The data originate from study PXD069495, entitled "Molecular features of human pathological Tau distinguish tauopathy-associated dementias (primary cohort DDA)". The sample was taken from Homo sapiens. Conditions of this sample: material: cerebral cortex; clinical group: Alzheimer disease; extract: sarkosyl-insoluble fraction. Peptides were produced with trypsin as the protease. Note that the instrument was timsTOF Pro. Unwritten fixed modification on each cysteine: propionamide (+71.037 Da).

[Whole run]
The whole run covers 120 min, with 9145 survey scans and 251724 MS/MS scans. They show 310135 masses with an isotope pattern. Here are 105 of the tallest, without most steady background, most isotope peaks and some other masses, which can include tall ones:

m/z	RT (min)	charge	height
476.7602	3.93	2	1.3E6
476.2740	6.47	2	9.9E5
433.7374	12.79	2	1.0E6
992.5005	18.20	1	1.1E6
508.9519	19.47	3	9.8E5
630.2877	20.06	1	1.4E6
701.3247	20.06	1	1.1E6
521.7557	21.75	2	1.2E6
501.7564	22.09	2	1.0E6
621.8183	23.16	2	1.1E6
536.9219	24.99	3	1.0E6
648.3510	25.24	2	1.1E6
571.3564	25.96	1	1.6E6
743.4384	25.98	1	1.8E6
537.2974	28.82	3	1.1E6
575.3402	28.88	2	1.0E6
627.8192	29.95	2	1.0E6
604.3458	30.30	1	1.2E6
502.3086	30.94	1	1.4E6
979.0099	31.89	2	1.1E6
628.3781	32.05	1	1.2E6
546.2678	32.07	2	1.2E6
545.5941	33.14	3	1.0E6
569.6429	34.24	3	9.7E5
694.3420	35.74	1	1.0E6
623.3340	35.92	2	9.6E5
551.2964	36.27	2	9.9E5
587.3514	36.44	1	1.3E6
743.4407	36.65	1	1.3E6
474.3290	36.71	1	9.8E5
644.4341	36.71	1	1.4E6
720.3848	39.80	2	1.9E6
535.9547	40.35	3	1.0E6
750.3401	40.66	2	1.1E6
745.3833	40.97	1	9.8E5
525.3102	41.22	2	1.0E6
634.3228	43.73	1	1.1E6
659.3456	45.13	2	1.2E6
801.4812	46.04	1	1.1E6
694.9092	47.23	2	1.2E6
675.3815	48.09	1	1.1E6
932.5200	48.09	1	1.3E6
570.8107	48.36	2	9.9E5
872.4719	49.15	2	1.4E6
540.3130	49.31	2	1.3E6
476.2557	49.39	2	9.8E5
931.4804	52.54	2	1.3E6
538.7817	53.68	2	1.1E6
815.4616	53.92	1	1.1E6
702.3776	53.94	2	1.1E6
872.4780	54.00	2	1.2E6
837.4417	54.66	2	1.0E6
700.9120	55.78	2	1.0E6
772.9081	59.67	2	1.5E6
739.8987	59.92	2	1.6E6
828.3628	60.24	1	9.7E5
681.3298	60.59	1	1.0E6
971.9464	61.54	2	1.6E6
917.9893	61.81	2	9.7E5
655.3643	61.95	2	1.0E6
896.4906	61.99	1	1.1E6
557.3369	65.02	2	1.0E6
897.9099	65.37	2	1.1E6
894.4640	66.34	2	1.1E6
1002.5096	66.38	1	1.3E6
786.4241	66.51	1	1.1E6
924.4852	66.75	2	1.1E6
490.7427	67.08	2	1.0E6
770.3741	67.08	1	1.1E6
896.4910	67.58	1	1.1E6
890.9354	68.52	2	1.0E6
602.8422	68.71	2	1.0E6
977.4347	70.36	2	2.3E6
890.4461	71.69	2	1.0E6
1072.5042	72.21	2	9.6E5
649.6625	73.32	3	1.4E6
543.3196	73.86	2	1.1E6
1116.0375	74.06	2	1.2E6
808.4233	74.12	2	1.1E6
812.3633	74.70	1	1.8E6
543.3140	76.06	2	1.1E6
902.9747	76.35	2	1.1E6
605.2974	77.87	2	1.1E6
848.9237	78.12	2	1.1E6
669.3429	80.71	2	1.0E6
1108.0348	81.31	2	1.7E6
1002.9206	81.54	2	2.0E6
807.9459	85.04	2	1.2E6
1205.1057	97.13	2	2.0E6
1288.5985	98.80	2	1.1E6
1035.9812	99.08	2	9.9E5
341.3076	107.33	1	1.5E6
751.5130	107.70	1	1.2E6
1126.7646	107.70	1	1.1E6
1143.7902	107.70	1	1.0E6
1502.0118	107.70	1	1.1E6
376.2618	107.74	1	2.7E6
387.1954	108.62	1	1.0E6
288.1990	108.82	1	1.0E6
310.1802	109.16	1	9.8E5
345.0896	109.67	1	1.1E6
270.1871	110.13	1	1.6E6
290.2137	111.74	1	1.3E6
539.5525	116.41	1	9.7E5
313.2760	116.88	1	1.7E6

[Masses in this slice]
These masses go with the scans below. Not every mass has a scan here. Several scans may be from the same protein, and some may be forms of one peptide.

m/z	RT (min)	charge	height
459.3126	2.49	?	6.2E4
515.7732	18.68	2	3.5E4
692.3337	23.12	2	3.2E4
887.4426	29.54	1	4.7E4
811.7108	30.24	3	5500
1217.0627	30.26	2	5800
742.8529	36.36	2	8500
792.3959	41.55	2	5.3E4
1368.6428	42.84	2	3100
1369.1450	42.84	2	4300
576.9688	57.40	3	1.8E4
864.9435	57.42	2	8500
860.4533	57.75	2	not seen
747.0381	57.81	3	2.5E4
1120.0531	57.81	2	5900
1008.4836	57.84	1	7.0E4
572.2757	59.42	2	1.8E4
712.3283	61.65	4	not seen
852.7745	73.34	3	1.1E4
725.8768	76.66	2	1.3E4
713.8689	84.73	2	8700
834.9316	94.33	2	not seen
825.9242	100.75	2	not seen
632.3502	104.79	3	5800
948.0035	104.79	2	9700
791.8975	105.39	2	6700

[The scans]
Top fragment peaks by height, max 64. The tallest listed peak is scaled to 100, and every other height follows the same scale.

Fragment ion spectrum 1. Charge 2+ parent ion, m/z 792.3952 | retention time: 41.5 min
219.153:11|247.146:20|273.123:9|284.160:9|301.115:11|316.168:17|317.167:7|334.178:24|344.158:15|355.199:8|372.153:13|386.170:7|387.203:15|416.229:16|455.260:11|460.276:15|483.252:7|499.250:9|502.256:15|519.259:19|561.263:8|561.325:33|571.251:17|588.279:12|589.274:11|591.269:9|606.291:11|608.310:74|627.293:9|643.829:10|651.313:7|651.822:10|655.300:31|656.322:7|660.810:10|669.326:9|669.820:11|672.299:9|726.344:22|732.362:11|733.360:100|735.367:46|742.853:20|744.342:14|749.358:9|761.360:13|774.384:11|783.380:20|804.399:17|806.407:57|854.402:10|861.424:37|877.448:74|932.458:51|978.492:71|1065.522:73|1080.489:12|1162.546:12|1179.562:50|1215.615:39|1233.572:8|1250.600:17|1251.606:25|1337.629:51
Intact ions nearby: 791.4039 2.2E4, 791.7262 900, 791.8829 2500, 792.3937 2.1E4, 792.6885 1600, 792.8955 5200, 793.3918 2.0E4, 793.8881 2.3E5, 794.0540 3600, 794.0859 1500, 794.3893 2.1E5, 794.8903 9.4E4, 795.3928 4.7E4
Hits:
1. VFSANSTAACTELAK: 0.99
From: Phosphoribosyl pyrophosphate synthase-associated protein 1 (PRPSAP1, Q14558)
Peak annotations:
- 219.153: a2
- 247.146: b2
- 316.168: b3-H2O
- 334.178: b3
- 387.203: b4-H2O
- 460.276: y4
- 519.259: b5
- 561.325: y5
- 588.279: b6-H2O
- 606.291: b6
- 660.810: y13-NH3(2+)
- 669.326: y13(2+)
- 735.367: y6
- 742.853: y14(2+)
- 761.360: b8-NH3
- 783.380: prec-H2O(2+)
- 806.407: y7
- 877.448: y8
- 978.492: y9
- 1065.522: y10
- 1162.546: y11-NH3
- 1179.562: y11
- 1233.572: y12-NH3
- 1250.600: y12
- 1251.606: y12+i
- 1337.629: y13

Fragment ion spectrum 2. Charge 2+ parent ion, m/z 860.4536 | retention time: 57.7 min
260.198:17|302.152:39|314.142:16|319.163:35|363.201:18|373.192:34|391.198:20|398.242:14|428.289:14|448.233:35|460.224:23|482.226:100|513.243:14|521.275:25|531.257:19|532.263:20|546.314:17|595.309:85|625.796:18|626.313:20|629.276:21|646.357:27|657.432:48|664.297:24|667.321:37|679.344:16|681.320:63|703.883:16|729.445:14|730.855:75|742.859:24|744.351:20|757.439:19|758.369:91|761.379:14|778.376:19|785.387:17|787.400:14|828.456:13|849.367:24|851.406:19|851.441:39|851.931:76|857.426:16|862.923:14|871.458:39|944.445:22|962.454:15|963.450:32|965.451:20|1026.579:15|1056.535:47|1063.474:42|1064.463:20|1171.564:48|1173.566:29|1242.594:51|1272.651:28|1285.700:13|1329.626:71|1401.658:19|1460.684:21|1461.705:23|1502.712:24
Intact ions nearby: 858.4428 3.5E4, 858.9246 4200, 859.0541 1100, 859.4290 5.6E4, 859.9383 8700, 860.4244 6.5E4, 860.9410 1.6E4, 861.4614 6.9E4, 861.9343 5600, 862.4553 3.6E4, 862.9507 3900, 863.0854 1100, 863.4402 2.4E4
Hits:
1. PSEVTDRYDLGQVIK: 0.99
From: CaM kinase-like vesicle-associated protein (CAMKV, Q8NCB2)
Peak annotations:
- 260.198: y2
- 398.242: internal LGQV
- 546.314: y9(2+)
- 595.309: y10-NH3(2+)
- 629.276: b6
- 657.432: y6
- 681.320: b12(2+)
- 703.883: y12(2+)
- 730.855: b13(2+)
- 778.376: b14-H2O(2+)
- 785.387: b7
- 787.400: b14(2+)
- 851.441: prec-H2O(2+)
- 851.931: prec-NH3(2+)
- 1063.474: b9
- 1460.684: b13

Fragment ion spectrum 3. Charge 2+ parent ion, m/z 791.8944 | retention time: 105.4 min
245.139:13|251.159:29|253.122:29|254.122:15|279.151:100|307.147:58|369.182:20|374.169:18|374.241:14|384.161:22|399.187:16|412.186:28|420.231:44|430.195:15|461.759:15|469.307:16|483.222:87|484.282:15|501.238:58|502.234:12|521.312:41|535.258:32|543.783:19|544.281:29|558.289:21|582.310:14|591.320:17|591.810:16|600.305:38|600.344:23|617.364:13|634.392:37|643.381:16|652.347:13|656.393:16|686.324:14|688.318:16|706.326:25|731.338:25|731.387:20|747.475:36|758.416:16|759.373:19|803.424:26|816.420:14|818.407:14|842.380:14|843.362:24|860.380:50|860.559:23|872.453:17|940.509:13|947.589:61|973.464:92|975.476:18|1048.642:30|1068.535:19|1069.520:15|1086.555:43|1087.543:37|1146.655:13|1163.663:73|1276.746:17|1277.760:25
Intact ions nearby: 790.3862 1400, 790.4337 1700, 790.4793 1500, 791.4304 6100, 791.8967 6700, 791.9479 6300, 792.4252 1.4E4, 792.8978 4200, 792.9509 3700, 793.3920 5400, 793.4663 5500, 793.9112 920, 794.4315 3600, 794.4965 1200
Hits:
1. DVNTAVMELLIMAY: 0.99
From: Phosphoribosyl pyrophosphate synthase-associated protein 1 (PRPSAP1, Q14558)
Peak annotations:
- 253.122: y2
- 384.161: y3
- 412.186: b4-H2O
- 430.195: b4
- 469.307: internal ELLI
- 483.222: b5-H2O
- 501.238: b5
- 600.305: b6
- 731.338: b7
- 842.380: b8-H2O
- 843.362: b8-NH3
- 860.380: b8
- 973.464: b9
- 1068.535: b10-H2O
- 1069.520: b10-NH3
- 1086.555: b10

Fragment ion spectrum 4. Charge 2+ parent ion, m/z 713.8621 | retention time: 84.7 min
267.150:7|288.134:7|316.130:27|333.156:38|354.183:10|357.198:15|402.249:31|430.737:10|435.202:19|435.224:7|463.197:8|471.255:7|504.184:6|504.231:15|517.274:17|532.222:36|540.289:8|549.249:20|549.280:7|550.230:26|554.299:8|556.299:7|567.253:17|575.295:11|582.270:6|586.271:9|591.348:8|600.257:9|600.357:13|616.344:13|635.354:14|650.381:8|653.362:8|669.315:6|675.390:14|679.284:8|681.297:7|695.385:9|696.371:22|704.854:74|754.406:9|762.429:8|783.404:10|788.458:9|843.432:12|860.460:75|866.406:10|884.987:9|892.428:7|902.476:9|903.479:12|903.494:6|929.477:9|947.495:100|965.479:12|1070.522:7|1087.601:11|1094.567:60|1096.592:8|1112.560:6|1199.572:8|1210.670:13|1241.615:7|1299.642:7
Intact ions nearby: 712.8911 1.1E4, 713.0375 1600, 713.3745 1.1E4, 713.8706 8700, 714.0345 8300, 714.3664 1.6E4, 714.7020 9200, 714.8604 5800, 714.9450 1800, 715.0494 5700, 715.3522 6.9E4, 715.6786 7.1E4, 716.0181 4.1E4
Hits:
1. QGFFSFPVDNLR: 0.99
From: Phosphoribosyl pyrophosphate synthase-associated protein 1 (PRPSAP1, Q14558)
Peak annotations:
- 316.130: b3-NH3
- 333.156: b3
- 357.198: y6(2+)
- 402.249: y3
- 430.737: y7(2+)
- 463.197: b4-NH3
- 517.274: y4
- 549.249: b5-H2O
- 550.230: b5-NH3
- 567.253: b5
- 616.344: y5
- 695.385: y6-H2O
- 696.371: y6-NH3
- 704.854: prec-H2O(2+)
- 843.432: y7-NH3
- 860.460: y7
- 892.428: b8-H2O
- 929.477: y8-H2O
- 947.495: y8
- 1094.567: y9
- 1241.615: y10

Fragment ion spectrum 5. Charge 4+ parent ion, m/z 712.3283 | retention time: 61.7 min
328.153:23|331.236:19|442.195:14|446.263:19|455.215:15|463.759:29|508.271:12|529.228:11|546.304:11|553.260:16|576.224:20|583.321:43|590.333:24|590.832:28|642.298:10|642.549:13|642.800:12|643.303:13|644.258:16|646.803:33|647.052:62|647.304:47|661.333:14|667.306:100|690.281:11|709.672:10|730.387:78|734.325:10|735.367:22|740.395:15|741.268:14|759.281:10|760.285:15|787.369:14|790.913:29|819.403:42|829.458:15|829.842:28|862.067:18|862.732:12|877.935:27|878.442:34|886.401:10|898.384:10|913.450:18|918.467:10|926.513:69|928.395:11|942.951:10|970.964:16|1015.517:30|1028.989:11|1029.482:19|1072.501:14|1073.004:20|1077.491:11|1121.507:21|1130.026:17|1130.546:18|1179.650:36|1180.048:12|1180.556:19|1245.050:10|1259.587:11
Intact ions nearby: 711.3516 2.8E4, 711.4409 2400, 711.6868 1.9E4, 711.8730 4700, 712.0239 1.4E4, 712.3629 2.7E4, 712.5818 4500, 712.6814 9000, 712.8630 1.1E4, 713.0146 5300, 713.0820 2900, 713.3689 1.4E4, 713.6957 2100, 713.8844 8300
Hits:
1. FDPETNSDDACTYHPGVPVFHDALK: 0.99
From: Cysteine and histidine-rich domain-containing protein 1 (CHORDC1, Q9UHD1)
Peak annotations:
- 328.153: internal PET
- 331.236: y3
- 442.195: internal PETN
- 446.263: y4
- 463.759: y8(2+)
- 529.228: internal PETNS
- 576.224: internal CTYH
- 583.321: y5
- 590.333: y11(2+)
- 590.832: y11(2+)+i
- 644.258: internal PETNSD
- 646.803: y23(4+)
- 647.052: y23(4+)+i
- 647.304: y23(4+)+2i
- 730.387: y6
- 740.395: y13(2+)
- 790.913: y14(2+)
- 829.458: y7
- 862.067: y23(3+)
- 877.935: y15(2+)
- 878.442: y15(2+)+i
- 913.450: y16(2+)
- 926.513: y8
- 970.964: y17(2+)
- 1179.650: y11

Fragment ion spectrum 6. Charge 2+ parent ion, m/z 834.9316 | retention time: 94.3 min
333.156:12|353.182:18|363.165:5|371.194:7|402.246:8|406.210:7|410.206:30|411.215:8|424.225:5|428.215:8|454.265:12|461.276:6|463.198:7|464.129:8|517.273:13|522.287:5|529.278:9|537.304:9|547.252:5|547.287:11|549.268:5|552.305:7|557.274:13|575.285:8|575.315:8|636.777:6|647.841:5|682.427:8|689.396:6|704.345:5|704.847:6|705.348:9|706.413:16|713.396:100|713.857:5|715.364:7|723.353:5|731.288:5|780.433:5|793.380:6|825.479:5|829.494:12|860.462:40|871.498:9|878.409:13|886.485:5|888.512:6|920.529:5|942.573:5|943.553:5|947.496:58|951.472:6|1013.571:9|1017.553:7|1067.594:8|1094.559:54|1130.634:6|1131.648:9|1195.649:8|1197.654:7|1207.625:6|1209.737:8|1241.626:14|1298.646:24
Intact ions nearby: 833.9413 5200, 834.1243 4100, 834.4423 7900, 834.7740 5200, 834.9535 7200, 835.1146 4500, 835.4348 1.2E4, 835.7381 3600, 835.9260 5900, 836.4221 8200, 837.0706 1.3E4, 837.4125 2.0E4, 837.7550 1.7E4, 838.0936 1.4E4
Relative to scan 4, the neutral mass is about 242.14 Da heavier. The peaks in common include that scan's y3, y4, y7, y8, y9 and y10. Moved by the same mass: scan 4's b3 to 575.285 (b5 here).
Hits:
1. EIQGFFSFPVDNLR: 0.99
From: Phosphoribosyl pyrophosphate synthase-associated protein 1 (PRPSAP1, Q14558)
Peak annotations:
- 333.156: internal QGF
- 353.182: b3-H2O
- 371.194: b3
- 402.246: y3
- 410.206: b4-H2O
- 428.215: b4
- 517.273: y4
- 547.287: a5
- 557.274: b5-H2O
- 575.285: b5
- 704.345: b6-H2O
- 704.847: y12-H2O(2+)
- 705.348: y12-NH3(2+)
- 713.396: y6
- 713.857: y12(2+)
- 860.462: y7
- 947.496: y8
- 1094.559: y9
- 1241.626: y10
- 1298.646: y11

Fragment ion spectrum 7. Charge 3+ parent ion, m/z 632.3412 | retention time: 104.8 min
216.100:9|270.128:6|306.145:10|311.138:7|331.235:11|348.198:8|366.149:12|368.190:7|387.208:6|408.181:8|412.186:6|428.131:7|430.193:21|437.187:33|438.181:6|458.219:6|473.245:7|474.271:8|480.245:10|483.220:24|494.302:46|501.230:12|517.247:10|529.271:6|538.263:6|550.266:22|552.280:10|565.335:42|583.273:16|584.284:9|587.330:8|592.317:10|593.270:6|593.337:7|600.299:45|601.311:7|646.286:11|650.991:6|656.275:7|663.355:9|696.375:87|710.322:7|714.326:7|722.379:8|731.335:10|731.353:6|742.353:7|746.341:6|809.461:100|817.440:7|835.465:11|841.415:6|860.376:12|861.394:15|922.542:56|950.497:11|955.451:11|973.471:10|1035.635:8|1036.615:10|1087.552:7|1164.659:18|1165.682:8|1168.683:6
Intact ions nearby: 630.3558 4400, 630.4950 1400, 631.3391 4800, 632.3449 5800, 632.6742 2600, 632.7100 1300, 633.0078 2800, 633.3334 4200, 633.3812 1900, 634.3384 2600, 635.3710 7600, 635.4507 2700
Relative to scan 3, this peptide measures about 312.23 Da heavier. Recurring here: scan 3's b4, b5, b6, b7, b8 and b9. Shifted by that mass: that scan's y3 to 696.375 (y6 here).
Hits:
1. DVNTAVMELLIMAYALK: 0.99
From: Phosphoribosyl pyrophosphate synthase-associated protein 1 (PRPSAP1, Q14558)
Peak annotations:
- 216.100: internal NT
- 306.145: internal AYA
- 311.138: b3-H2O
- 331.235: y3
- 366.149: internal MAY
- 412.186: b4-H2O
- 430.193: b4
- 437.187: internal MAYA
- 473.245: internal VMEL
- 483.220: b5-H2O
- 494.302: y4
- 501.230: b5
- 565.335: y5
- 583.273: b6-NH3
- 600.299: b6
- 696.375: y6
- 731.335: b7
- 809.461: y7
- 860.376: b8
- 922.542: y8
- 955.451: b9-H2O
- 973.471: b9
- 1035.635: y9
- 1164.659: y10

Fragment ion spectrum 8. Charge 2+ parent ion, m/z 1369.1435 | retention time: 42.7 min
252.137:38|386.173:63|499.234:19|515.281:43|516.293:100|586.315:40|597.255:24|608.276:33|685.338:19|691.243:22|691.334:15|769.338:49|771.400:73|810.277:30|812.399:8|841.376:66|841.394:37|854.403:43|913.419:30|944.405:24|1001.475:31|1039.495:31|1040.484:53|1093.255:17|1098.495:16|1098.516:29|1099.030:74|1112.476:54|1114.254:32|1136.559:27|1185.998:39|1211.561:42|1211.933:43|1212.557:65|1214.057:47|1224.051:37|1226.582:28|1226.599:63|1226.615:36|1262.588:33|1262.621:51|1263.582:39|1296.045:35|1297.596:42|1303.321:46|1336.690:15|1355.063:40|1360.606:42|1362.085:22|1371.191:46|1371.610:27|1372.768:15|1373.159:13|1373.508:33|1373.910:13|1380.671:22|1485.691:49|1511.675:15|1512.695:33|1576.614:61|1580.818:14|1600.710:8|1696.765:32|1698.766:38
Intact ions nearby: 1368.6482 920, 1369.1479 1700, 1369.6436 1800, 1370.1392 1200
Hits:
1. AAATPEPAMAQPDSTAPEGATGQAPPSSK picked at isotope +1: 0.60
2. something unlisted: 0.40
From: CaM kinase-like vesicle-associated protein (CAMKV, Q8NCB2), if the peptide is right
Peak annotations:
- 499.234: internal PAMAQ
- 515.281: y5
- 586.315: y6
- 691.334: b8-H2O
- 771.400: y8
- 913.419: y19(2+)
- 1039.495: b11
- 1098.516: y23(2+)
- 1136.559: b12
- 1211.561: y25(2+)
- 1226.599: y13
- 1297.596: y27(2+)
- 1380.671: y15-H2O
- 1485.691: y16

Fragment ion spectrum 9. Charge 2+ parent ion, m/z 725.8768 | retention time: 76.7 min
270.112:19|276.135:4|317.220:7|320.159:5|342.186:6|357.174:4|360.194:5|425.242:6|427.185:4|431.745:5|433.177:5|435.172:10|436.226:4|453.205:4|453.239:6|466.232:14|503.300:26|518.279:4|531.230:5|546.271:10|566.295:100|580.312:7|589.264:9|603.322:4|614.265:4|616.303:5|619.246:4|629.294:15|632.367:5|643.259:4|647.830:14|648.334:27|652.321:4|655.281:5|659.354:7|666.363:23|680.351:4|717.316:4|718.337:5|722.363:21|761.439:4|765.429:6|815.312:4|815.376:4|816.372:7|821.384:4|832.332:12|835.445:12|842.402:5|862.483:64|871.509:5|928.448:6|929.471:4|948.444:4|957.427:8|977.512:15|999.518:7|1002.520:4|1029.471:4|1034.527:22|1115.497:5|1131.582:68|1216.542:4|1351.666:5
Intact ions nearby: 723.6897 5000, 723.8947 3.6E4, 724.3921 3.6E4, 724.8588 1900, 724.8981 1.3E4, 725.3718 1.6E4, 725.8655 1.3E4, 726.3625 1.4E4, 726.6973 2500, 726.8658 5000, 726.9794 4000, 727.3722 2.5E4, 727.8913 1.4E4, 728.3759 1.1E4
Hits:
1. VGYPGDPVYWLGK: 0.99
From: Anoctamin-6 (ANO6, Q4KMQ2)
Peak annotations:
- 317.220: y3
- 320.159: b3
- 360.194: internal PVY
- 431.745: y7(2+)
- 466.232: internal PGDPV
- 503.300: y4
- 546.271: internal PVYW
- 566.295: y10(2+)
- 589.264: b6
- 629.294: internal PGDPVY
- 647.830: y11(2+)
- 659.354: internal PVYWL
- 666.363: y5
- 765.429: y6
- 862.483: y7
- 948.444: b9
- 977.512: y8
- 1034.527: y9
- 1131.582: y10
- 1351.666: y12

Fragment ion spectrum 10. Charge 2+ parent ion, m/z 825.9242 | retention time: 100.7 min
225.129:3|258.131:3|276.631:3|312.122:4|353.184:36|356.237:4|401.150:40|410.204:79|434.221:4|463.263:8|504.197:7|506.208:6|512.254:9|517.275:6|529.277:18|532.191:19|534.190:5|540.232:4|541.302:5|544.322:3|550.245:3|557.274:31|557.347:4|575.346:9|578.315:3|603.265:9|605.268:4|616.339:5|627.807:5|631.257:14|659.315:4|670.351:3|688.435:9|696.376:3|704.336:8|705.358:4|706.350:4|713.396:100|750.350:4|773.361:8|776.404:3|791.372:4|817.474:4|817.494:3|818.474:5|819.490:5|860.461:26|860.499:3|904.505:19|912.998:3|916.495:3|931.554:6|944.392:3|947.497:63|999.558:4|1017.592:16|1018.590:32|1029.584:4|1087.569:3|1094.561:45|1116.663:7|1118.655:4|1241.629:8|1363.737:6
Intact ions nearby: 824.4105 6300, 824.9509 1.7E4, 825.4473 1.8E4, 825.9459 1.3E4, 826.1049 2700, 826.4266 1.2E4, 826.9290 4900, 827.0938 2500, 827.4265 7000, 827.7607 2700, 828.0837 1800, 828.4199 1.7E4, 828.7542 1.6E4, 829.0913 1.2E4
Relative to scan 6, the neutral mass is about 18.01 Da lighter. Shared peaks include scan 6's y4, y6, y7, y8, y9 and y10. Shifted by that mass: that scan's b3 to 353.184, b4 to 410.204, b5 to 557.274.
Hits:
1. (pyro)-EIQGFFSFPVDNLR: 0.75
2. something unlisted: 0.25
From: Phosphoribosyl pyrophosphate synthase-associated protein 1 (PRPSAP1, Q14558), if the peptide is right
Peak annotations:
- 353.184: b3
- 410.204: b4
- 517.275: y4
- 529.277: a5
- 557.274: b5
- 616.339: y5
- 696.376: y6-NH3
- 704.336: b6
- 705.358: y12-NH3(2+)
- 713.396: y6
- 773.361: b7-H2O
- 791.372: b7
- 860.461: y7
- 947.497: y8
- 1094.561: y9
- 1241.629: y10

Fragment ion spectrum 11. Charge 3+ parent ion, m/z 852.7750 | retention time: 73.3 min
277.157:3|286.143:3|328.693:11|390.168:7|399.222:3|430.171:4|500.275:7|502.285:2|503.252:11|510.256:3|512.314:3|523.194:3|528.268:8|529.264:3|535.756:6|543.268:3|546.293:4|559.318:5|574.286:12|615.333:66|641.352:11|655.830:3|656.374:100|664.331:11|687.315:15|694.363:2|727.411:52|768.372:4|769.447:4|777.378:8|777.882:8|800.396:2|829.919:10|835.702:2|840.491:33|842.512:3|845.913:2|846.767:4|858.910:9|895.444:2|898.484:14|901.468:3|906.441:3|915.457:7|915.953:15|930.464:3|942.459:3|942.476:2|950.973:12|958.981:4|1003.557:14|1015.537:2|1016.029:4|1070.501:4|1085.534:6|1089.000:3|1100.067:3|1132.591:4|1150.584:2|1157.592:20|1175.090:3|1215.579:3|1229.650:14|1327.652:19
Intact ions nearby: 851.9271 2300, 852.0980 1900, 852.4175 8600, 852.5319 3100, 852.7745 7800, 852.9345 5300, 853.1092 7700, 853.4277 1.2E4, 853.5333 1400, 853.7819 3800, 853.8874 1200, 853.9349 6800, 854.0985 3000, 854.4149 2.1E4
Hits:
1. LEN(deam)GLIKEPCGTPEYLAPEVVGR: 0.98
From: CaM kinase-like vesicle-associated protein (CAMKV, Q8NCB2)
Peak annotations:
- 277.157: internal YL
- 328.693: y6(2+)
- 390.168: internal PEY
- 399.222: internal N(deam)GLI
- 500.275: a5
- 502.285: y9(2+)
- 503.252: internal PEYL
- 510.256: b5-H2O
- 528.268: b5
- 559.318: y5
- 574.286: internal PEYLA
- 615.333: y11(2+)
- 641.352: b6
- 655.830: b12-NH3(2+)
- 656.374: y6
- 664.331: b12(2+)
- 694.363: y13(2+)
- 727.411: y7
- 768.372: b14-H2O(2+)
- 769.447: b7
- 777.378: b14(2+)
- 777.882: b14(2+)+i
- 829.919: y15(2+)
- 840.491: y8
- 846.767: prec-H2O(3+)
- 858.910: b15(2+)
- 898.484: b8
- 906.441: b16-H2O(2+)
- 915.457: b16(2+)
- 942.459: b17-NH3(2+)
- 950.973: b17(2+)
- 1003.557: y9
- 1100.067: y20(2+)
- 1132.591: y10
- 1157.592: y21(2+)
- 1229.650: y11
- 1327.652: b12

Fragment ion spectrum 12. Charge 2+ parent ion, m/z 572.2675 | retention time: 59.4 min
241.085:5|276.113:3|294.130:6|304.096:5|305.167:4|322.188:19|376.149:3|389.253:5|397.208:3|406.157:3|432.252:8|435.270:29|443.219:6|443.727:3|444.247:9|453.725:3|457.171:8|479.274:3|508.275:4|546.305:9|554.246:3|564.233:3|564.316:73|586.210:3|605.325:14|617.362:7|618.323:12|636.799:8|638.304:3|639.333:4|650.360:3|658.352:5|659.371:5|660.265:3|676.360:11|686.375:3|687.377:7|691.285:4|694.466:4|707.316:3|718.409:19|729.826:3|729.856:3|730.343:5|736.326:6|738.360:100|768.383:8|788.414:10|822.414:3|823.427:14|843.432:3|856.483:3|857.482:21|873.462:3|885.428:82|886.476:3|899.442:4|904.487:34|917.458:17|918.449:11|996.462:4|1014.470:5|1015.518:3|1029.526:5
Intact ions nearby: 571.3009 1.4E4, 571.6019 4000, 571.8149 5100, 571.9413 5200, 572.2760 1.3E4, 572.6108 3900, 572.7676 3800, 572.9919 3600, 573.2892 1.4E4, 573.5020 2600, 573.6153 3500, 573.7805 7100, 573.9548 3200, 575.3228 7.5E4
Hits:
1. EEFCEIFR: 0.99
From: CaM kinase-like vesicle-associated protein (CAMKV, Q8NCB2)
Peak annotations:
- 241.085: b2-H2O
- 304.096: internal CE
- 322.188: y2
- 406.157: b3
- 435.270: y3
- 443.219: y6(2+)
- 546.305: y4-H2O
- 564.316: y4
- 738.360: y5
- 885.428: y6
- 996.462: y7-H2O
- 1014.470: y7

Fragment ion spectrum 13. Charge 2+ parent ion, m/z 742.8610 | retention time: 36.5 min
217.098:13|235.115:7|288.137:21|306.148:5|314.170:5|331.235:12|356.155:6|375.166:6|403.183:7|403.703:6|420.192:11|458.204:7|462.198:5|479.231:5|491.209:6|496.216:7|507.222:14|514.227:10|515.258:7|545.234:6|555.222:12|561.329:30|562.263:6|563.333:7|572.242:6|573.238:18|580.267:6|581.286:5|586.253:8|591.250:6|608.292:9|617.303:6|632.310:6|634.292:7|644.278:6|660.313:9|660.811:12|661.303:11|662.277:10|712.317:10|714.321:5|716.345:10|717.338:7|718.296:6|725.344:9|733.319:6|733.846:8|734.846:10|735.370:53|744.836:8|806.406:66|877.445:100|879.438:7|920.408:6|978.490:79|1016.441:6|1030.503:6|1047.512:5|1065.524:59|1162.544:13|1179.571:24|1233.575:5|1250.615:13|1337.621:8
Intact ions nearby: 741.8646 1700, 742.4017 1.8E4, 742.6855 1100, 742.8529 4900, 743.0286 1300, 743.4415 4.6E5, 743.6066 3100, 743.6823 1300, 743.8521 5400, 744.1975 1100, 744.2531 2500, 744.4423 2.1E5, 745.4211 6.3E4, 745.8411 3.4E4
Relative to scan 1, this peptide measures about 99.07 Da lighter. The peaks in common include that scan's y6, y7, y8, y9, y10, y11, y12 and y13. Moved by the same mass: that scan's b5 to 420.192 (b4 here), b6 to 507.222 (b5 here).
Hits:
1. FSANSTAACTELAK: 0.99
From: Phosphoribosyl pyrophosphate synthase-associated protein 1 (PRPSAP1, Q14558)
Peak annotations:
- 217.098: b2-H2O
- 288.137: b3-H2O
- 306.148: b3
- 314.170: internal ELA
- 331.235: y3
- 403.703: y7(2+)
- 420.192: b4
- 507.222: b5
- 561.329: y5
- 581.286: y11-H2O(2+)
- 591.250: b6-NH3
- 617.303: y12-NH3(2+)
- 660.313: y13-H2O(2+)
- 660.811: y13-NH3(2+)
- 661.303: b7-H2O
- 662.277: b7-NH3
- 733.319: b8-NH3
- 733.846: prec-H2O(2+)
- 735.370: y6
- 806.406: y7
- 877.445: y8
- 978.490: y9
- 1047.512: y10-H2O
- 1065.524: y10
- 1162.544: y11-NH3
- 1179.571: y11
- 1233.575: y12-NH3
- 1250.615: y12
- 1337.621: y13

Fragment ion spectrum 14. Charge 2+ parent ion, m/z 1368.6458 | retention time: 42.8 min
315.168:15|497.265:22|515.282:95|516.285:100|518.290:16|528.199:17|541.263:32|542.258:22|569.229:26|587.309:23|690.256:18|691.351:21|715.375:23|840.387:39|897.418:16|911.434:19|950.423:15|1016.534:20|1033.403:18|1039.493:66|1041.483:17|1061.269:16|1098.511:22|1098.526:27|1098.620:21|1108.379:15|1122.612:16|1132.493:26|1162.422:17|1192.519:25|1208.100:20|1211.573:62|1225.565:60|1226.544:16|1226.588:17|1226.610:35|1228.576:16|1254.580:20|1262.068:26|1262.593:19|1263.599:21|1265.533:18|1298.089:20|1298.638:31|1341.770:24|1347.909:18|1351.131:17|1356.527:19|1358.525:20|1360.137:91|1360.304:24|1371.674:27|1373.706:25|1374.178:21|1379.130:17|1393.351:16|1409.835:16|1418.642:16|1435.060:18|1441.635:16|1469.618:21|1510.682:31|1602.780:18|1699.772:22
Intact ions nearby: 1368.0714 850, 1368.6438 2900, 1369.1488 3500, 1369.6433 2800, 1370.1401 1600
Hits:
1. AAATPEPAMAQPDSTAPEGATGQAPPSSK: 0.90
From: CaM kinase-like vesicle-associated protein (CAMKV, Q8NCB2)
Peak annotations:
- 315.168: b4
- 497.265: y5-H2O
- 515.282: y5
- 541.263: b6
- 691.351: b8-H2O
- 840.387: b9
- 911.434: b10
- 1039.493: b11
- 1041.483: y22-NH3(2+)
- 1098.511: y23(2+)
- 1211.573: y25(2+)
- 1226.610: y13
- 1262.068: y26(2+)
- 1360.137: prec-NH3(2+)
- 1510.682: b16

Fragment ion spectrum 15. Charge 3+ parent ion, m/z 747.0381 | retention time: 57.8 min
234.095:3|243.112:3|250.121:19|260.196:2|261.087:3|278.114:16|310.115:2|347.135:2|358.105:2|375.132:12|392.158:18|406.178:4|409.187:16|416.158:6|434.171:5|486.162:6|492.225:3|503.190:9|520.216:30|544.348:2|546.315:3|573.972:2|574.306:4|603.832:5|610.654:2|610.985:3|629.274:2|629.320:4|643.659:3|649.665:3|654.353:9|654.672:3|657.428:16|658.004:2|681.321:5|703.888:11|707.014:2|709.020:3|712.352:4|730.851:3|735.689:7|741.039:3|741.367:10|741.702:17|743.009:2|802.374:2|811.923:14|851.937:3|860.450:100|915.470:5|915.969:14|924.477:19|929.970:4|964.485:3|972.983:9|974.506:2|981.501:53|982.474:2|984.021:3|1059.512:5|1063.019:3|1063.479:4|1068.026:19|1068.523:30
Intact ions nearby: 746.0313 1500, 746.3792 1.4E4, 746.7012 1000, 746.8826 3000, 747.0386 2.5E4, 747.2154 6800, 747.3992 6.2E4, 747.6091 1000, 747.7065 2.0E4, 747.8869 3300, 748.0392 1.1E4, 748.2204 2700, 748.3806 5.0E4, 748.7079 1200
Compared with scan 2, the neutral mass is about 519.20 Da heavier. The peaks in common include scan 2's y2, y6, y9(2+) and y12(2+).
Hits:
1. NYNQPSEVTDRYDLGQVIK: 0.99
From: CaM kinase-like vesicle-associated protein (CAMKV, Q8NCB2)
Peak annotations:
- 250.121: a2
- 260.196: y2
- 261.087: b2-NH3
- 278.114: b2
- 375.132: b3-NH3
- 392.158: b3
- 503.190: b4-NH3
- 520.216: b4
- 544.348: y5
- 546.315: y9(2+)
- 603.832: y10(2+)
- 629.274: internal PSEVTD
- 654.353: y11(2+)
- 654.672: y17(3+)
- 657.428: y6
- 703.888: y12(2+)
- 741.039: prec-H2O(3+)
- 741.367: prec-NH3(3+)
- 741.702: prec-NH3(3+)+i
- 811.923: y14(2+)
- 851.937: y15-NH3(2+)
- 860.450: y15(2+)
- 915.470: y16-H2O(2+)
- 915.969: y16-NH3(2+)
- 924.477: y16(2+)
- 972.983: y17-NH3(2+)
- 981.501: y17(2+)

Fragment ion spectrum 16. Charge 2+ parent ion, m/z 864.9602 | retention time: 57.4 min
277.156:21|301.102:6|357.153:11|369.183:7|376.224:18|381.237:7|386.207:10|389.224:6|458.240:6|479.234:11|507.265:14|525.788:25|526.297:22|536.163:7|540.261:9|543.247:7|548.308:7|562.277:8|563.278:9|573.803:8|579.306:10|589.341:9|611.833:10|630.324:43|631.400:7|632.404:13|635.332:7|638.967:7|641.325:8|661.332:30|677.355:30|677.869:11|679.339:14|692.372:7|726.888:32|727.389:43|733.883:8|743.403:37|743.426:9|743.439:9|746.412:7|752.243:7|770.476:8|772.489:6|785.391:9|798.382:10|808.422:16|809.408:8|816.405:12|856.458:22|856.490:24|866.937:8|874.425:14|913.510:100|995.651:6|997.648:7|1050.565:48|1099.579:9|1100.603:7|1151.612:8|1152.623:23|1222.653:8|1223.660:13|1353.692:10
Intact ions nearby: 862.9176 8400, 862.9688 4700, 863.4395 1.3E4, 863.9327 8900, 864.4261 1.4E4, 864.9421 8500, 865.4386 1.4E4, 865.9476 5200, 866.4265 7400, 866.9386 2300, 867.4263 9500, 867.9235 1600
Hits:
1. IYVMATHGILSAEAPR: 0.99
From: Phosphoribosyl pyrophosphate synthase-associated protein 1 (PRPSAP1, Q14558)
Peak annotations:
- 277.156: b2
- 376.224: b3
- 507.265: b4
- 525.788: y10(2+)
- 611.833: y12(2+)
- 630.324: y6
- 661.332: b6-H2O
- 677.355: y13(2+)
- 679.339: b6
- 726.888: y14(2+)
- 727.389: y14(2+)+i
- 743.403: y7
- 798.382: b7-H2O
- 808.422: y15(2+)
- 816.405: b7
- 856.458: prec-NH3(2+)
- 856.490: y8
- 913.510: y9
- 1050.565: y10
- 1099.579: b10
- 1151.612: y11
- 1222.653: y12
- 1353.692: y13

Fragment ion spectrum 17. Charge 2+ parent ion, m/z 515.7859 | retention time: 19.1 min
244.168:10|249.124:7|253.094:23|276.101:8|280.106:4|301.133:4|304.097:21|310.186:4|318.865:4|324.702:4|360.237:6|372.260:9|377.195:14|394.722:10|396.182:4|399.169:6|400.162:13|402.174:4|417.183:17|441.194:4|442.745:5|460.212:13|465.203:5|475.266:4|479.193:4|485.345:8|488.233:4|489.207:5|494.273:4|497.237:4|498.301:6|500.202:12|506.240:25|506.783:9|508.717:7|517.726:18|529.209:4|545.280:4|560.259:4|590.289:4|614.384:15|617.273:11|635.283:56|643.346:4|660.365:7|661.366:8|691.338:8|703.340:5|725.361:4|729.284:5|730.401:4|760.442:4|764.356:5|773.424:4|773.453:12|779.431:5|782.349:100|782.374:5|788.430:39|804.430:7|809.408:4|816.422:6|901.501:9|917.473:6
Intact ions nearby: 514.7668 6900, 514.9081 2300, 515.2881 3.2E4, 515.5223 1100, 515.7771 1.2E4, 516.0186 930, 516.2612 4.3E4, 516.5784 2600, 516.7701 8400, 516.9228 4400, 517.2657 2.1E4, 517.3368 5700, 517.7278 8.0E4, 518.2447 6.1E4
Hits:
1. ELCELKPK: 0.99
From: Cysteine and histidine-rich domain-containing protein 1 (CHORDC1, Q9UHD1)
Peak annotations:
- 244.168: y2
- 372.260: y3
- 394.722: y6(2+)
- 399.169: b3-H2O
- 417.183: b3
- 442.745: y7-NH3(2+)
- 485.345: y4
- 506.783: prec-H2O(2+)
- 614.384: y5
- 788.430: y6
- 901.501: y7

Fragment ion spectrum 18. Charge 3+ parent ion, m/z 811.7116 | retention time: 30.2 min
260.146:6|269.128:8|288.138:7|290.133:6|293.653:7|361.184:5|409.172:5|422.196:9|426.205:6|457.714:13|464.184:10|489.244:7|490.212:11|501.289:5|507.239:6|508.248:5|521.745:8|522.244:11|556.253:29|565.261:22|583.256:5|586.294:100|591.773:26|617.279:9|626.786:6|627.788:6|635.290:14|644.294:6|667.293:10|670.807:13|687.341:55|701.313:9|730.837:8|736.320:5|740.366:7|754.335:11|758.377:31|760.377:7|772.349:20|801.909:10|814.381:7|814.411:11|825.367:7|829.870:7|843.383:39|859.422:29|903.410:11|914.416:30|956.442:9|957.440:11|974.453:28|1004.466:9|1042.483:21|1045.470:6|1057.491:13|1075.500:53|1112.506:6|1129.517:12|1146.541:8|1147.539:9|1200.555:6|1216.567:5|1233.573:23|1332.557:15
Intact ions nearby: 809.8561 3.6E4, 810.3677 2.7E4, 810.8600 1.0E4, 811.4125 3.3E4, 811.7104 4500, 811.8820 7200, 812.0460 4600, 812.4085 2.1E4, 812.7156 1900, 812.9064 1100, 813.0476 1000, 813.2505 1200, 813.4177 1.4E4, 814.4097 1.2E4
Hits:
1. APEQSSTAAAQSASATDTATPGAADR: 0.98
From: a variant or close relative of CaM kinase-like vesicle-associated protein (CAMKV, Q8NCB2)
Peak annotations:
- 293.653: y6(2+)
- 361.184: y3
- 409.172: b4-NH3
- 426.205: b4
- 489.244: y5
- 565.261: y12-NH3(2+)
- 586.294: y6
- 617.279: y13(2+)
- 644.294: y14-NH3(2+)
- 687.341: y7
- 701.313: b7
- 740.366: y8-H2O
- 754.335: b8-H2O
- 758.377: y8
- 772.349: b8
- 825.367: b9-H2O
- 843.383: b9
- 859.422: y9
- 914.416: b10
- 956.442: y10-H2O
- 957.440: y10-NH3
- 974.453: y10
- 1004.466: y22(2+)
- 1042.483: b11
- 1057.491: y11-H2O
- 1075.500: y11
- 1112.506: b12-NH3
- 1129.517: b12
- 1146.541: y12
- 1147.539: y12+i
- 1200.555: b13
- 1216.567: y13-NH3
- 1233.573: y13

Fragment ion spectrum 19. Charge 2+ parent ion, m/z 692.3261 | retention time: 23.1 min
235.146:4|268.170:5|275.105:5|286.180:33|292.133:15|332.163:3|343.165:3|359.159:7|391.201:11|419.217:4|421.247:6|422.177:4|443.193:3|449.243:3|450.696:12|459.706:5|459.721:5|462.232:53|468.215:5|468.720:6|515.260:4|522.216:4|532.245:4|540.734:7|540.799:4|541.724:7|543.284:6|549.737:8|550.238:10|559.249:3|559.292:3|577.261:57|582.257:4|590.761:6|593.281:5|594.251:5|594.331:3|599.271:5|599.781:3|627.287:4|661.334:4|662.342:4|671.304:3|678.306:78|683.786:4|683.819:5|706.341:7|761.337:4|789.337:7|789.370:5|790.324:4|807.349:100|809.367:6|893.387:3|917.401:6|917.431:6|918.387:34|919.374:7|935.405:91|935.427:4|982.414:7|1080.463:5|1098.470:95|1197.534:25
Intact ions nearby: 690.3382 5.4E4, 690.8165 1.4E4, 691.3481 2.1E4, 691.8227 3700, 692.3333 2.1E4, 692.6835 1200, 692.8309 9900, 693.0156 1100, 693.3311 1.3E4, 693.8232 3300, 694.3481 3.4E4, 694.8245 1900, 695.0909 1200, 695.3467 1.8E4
Hits:
1. SVVYQETN(deam)GETR: 0.99
From: Phosphoribosyl pyrophosphate synthase-associated protein 1 (PRPSAP1, Q14558)
Peak annotations:
- 268.170: b3-H2O
- 286.180: b3
- 359.159: internal QET
- 421.247: a4
- 449.243: b4
- 462.232: y4
- 468.215: y8(2+)
- 522.216: internal YQET
- 540.734: y9-H2O(2+)
- 549.737: y9(2+)
- 559.249: y5-H2O
- 559.292: b5-H2O
- 577.261: y5
- 590.761: y10-NH3(2+)
- 599.271: y10(2+)
- 678.306: y6
- 683.819: prec-NH3(2+)
- 706.341: b6
- 789.337: y7-H2O
- 789.370: b7-H2O
- 790.324: y7-NH3
- 807.349: y7
- 917.401: y8-H2O
- 918.387: y8-NH3
- 935.405: y8
- 1080.463: y9-H2O
- 1098.470: y9
- 1197.534: y10

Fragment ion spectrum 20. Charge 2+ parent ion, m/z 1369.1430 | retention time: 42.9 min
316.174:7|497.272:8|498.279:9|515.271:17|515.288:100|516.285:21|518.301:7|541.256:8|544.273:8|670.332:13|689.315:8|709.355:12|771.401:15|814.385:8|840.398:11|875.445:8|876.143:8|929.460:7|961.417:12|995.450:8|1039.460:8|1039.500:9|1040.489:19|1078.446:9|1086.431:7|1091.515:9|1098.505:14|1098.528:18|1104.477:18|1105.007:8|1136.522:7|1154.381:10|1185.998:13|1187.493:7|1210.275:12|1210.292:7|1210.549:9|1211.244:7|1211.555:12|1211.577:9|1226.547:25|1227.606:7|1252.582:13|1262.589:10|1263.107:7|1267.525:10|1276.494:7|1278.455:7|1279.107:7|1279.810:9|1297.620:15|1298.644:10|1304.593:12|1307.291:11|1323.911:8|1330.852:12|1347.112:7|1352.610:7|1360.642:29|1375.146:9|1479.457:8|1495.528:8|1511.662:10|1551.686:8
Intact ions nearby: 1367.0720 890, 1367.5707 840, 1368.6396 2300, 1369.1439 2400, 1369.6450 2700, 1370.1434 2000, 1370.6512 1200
Hits:
1. AAATPEPAMAQPDSTAPEGATGQAPPSSK picked at isotope +1: 0.80
2. something unlisted: 0.20
From: CaM kinase-like vesicle-associated protein (CAMKV, Q8NCB2), if the peptide is right
Peak annotations:
- 497.272: y5-H2O
- 515.288: y5
- 541.256: b6
- 709.355: b8
- 771.401: y8
- 840.398: b9
- 1039.500: b11
- 1098.505: y23(2+)
- 1136.522: b12
- 1211.555: y25(2+)
- 1297.620: y14

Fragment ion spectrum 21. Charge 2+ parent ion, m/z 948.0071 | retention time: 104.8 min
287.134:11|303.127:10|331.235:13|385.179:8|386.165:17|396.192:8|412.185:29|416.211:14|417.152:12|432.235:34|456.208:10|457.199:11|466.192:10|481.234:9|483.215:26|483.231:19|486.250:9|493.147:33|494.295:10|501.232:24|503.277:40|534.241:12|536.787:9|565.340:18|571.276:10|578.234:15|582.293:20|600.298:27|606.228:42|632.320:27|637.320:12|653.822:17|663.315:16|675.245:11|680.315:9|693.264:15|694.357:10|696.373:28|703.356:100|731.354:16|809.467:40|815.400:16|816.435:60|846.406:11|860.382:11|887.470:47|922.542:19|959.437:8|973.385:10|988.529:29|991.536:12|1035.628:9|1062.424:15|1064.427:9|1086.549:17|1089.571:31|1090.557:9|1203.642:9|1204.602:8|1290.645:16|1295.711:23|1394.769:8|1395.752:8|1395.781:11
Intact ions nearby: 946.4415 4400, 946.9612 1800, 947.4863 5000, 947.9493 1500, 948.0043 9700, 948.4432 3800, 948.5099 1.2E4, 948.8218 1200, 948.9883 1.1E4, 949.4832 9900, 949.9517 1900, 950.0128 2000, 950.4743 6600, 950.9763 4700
Same neutral mass as scan 7, at another charge and at about the same time. Shared peaks include scan 7's b8, y3, y4, y5, y6, y7, y8 and y9.
Hits:
1. DVNTAVMELLIMAYALK: 0.99
From: Phosphoribosyl pyrophosphate synthase-associated protein 1 (PRPSAP1, Q14558)
Peak annotations:
- 287.134: internal NTA
- 331.235: y3
- 412.185: b4-H2O
- 483.215: b5-H2O
- 494.295: y4
- 501.232: b5
- 565.340: y5
- 582.293: b6-H2O
- 600.298: b6
- 696.373: y6
- 809.467: y7
- 860.382: b8
- 922.542: y8
- 1035.628: y9
- 1086.549: b10
- 1295.711: y11
- 1394.769: y12
- 1395.781: y12+i

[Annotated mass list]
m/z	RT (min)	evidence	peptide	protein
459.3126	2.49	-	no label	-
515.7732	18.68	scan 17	ELCELKPK	CHORDC1
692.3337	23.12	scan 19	SVVYQETN(deam)GETR	PRPSAP1
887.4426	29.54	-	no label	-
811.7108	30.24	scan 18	APEQSSTAAAQSASATDTATPGAADR	a variant or close relative of CAMKV
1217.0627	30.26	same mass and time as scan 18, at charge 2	APEQSSTAAAQSASATDTATPGAADR	a variant or close relative of CAMKV
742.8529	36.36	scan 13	FSANSTAACTELAK	PRPSAP1
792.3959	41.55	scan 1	VFSANSTAACTELAK	PRPSAP1
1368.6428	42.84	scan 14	AAATPEPAMAQPDSTAPEGATGQAPPSSK	CAMKV
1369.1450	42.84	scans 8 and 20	AAATPEPAMAQPDSTAPEGATGQAPPSSK picked at isotope +1 (uncertain)	CAMKV, if the peptide is right
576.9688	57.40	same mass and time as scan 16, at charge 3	IYVMATHGILSAEAPR	PRPSAP1
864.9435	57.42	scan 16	IYVMATHGILSAEAPR	PRPSAP1
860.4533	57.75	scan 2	PSEVTDRYDLGQVIK	CAMKV
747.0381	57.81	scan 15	NYNQPSEVTDRYDLGQVIK	CAMKV
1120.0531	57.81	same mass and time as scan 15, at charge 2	NYNQPSEVTDRYDLGQVIK	CAMKV
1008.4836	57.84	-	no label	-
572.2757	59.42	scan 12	EEFCEIFR	CAMKV
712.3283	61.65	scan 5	FDPETNSDDACTYHPGVPVFHDALK	CHORDC1
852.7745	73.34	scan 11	LEN(deam)GLIKEPCGTPEYLAPEVVGR	CAMKV
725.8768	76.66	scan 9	VGYPGDPVYWLGK	ANO6
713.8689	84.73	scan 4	QGFFSFPVDNLR	PRPSAP1
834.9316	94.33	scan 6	EIQGFFSFPVDNLR	PRPSAP1
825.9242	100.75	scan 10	(pyro)-EIQGFFSFPVDNLR (uncertain)	PRPSAP1, if the peptide is right
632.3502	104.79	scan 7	DVNTAVMELLIMAYALK	PRPSAP1
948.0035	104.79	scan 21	DVNTAVMELLIMAYALK	PRPSAP1
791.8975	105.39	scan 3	DVNTAVMELLIMAY	PRPSAP1

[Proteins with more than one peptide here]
- Scans 1, 3, 4, 6, 7, 13, 16, 19 and 21: 8 peptides of Phosphoribosyl pyrophosphate synthase-associated protein 1 (PRPSAP1, Q14558). These scans cover residues 10-24, 37-48, 69-85, 139-152 and 280-295 of its 356 residues. Scan 10 may belong here too.
- Scans 2, 11, 12, 14, 15 and 18: 6 peptides of CaM kinase-like vesicle-associated protein (CAMKV, Q8NCB2) or of its close relatives. Scans 8 and 20 may belong here too.
- Scans 5 and 17: 2 peptides of Cysteine and histidine-rich domain-containing protein 1 (CHORDC1, Q9UHD1). These scans cover residues 14-38 and 84-91 of its 332 residues.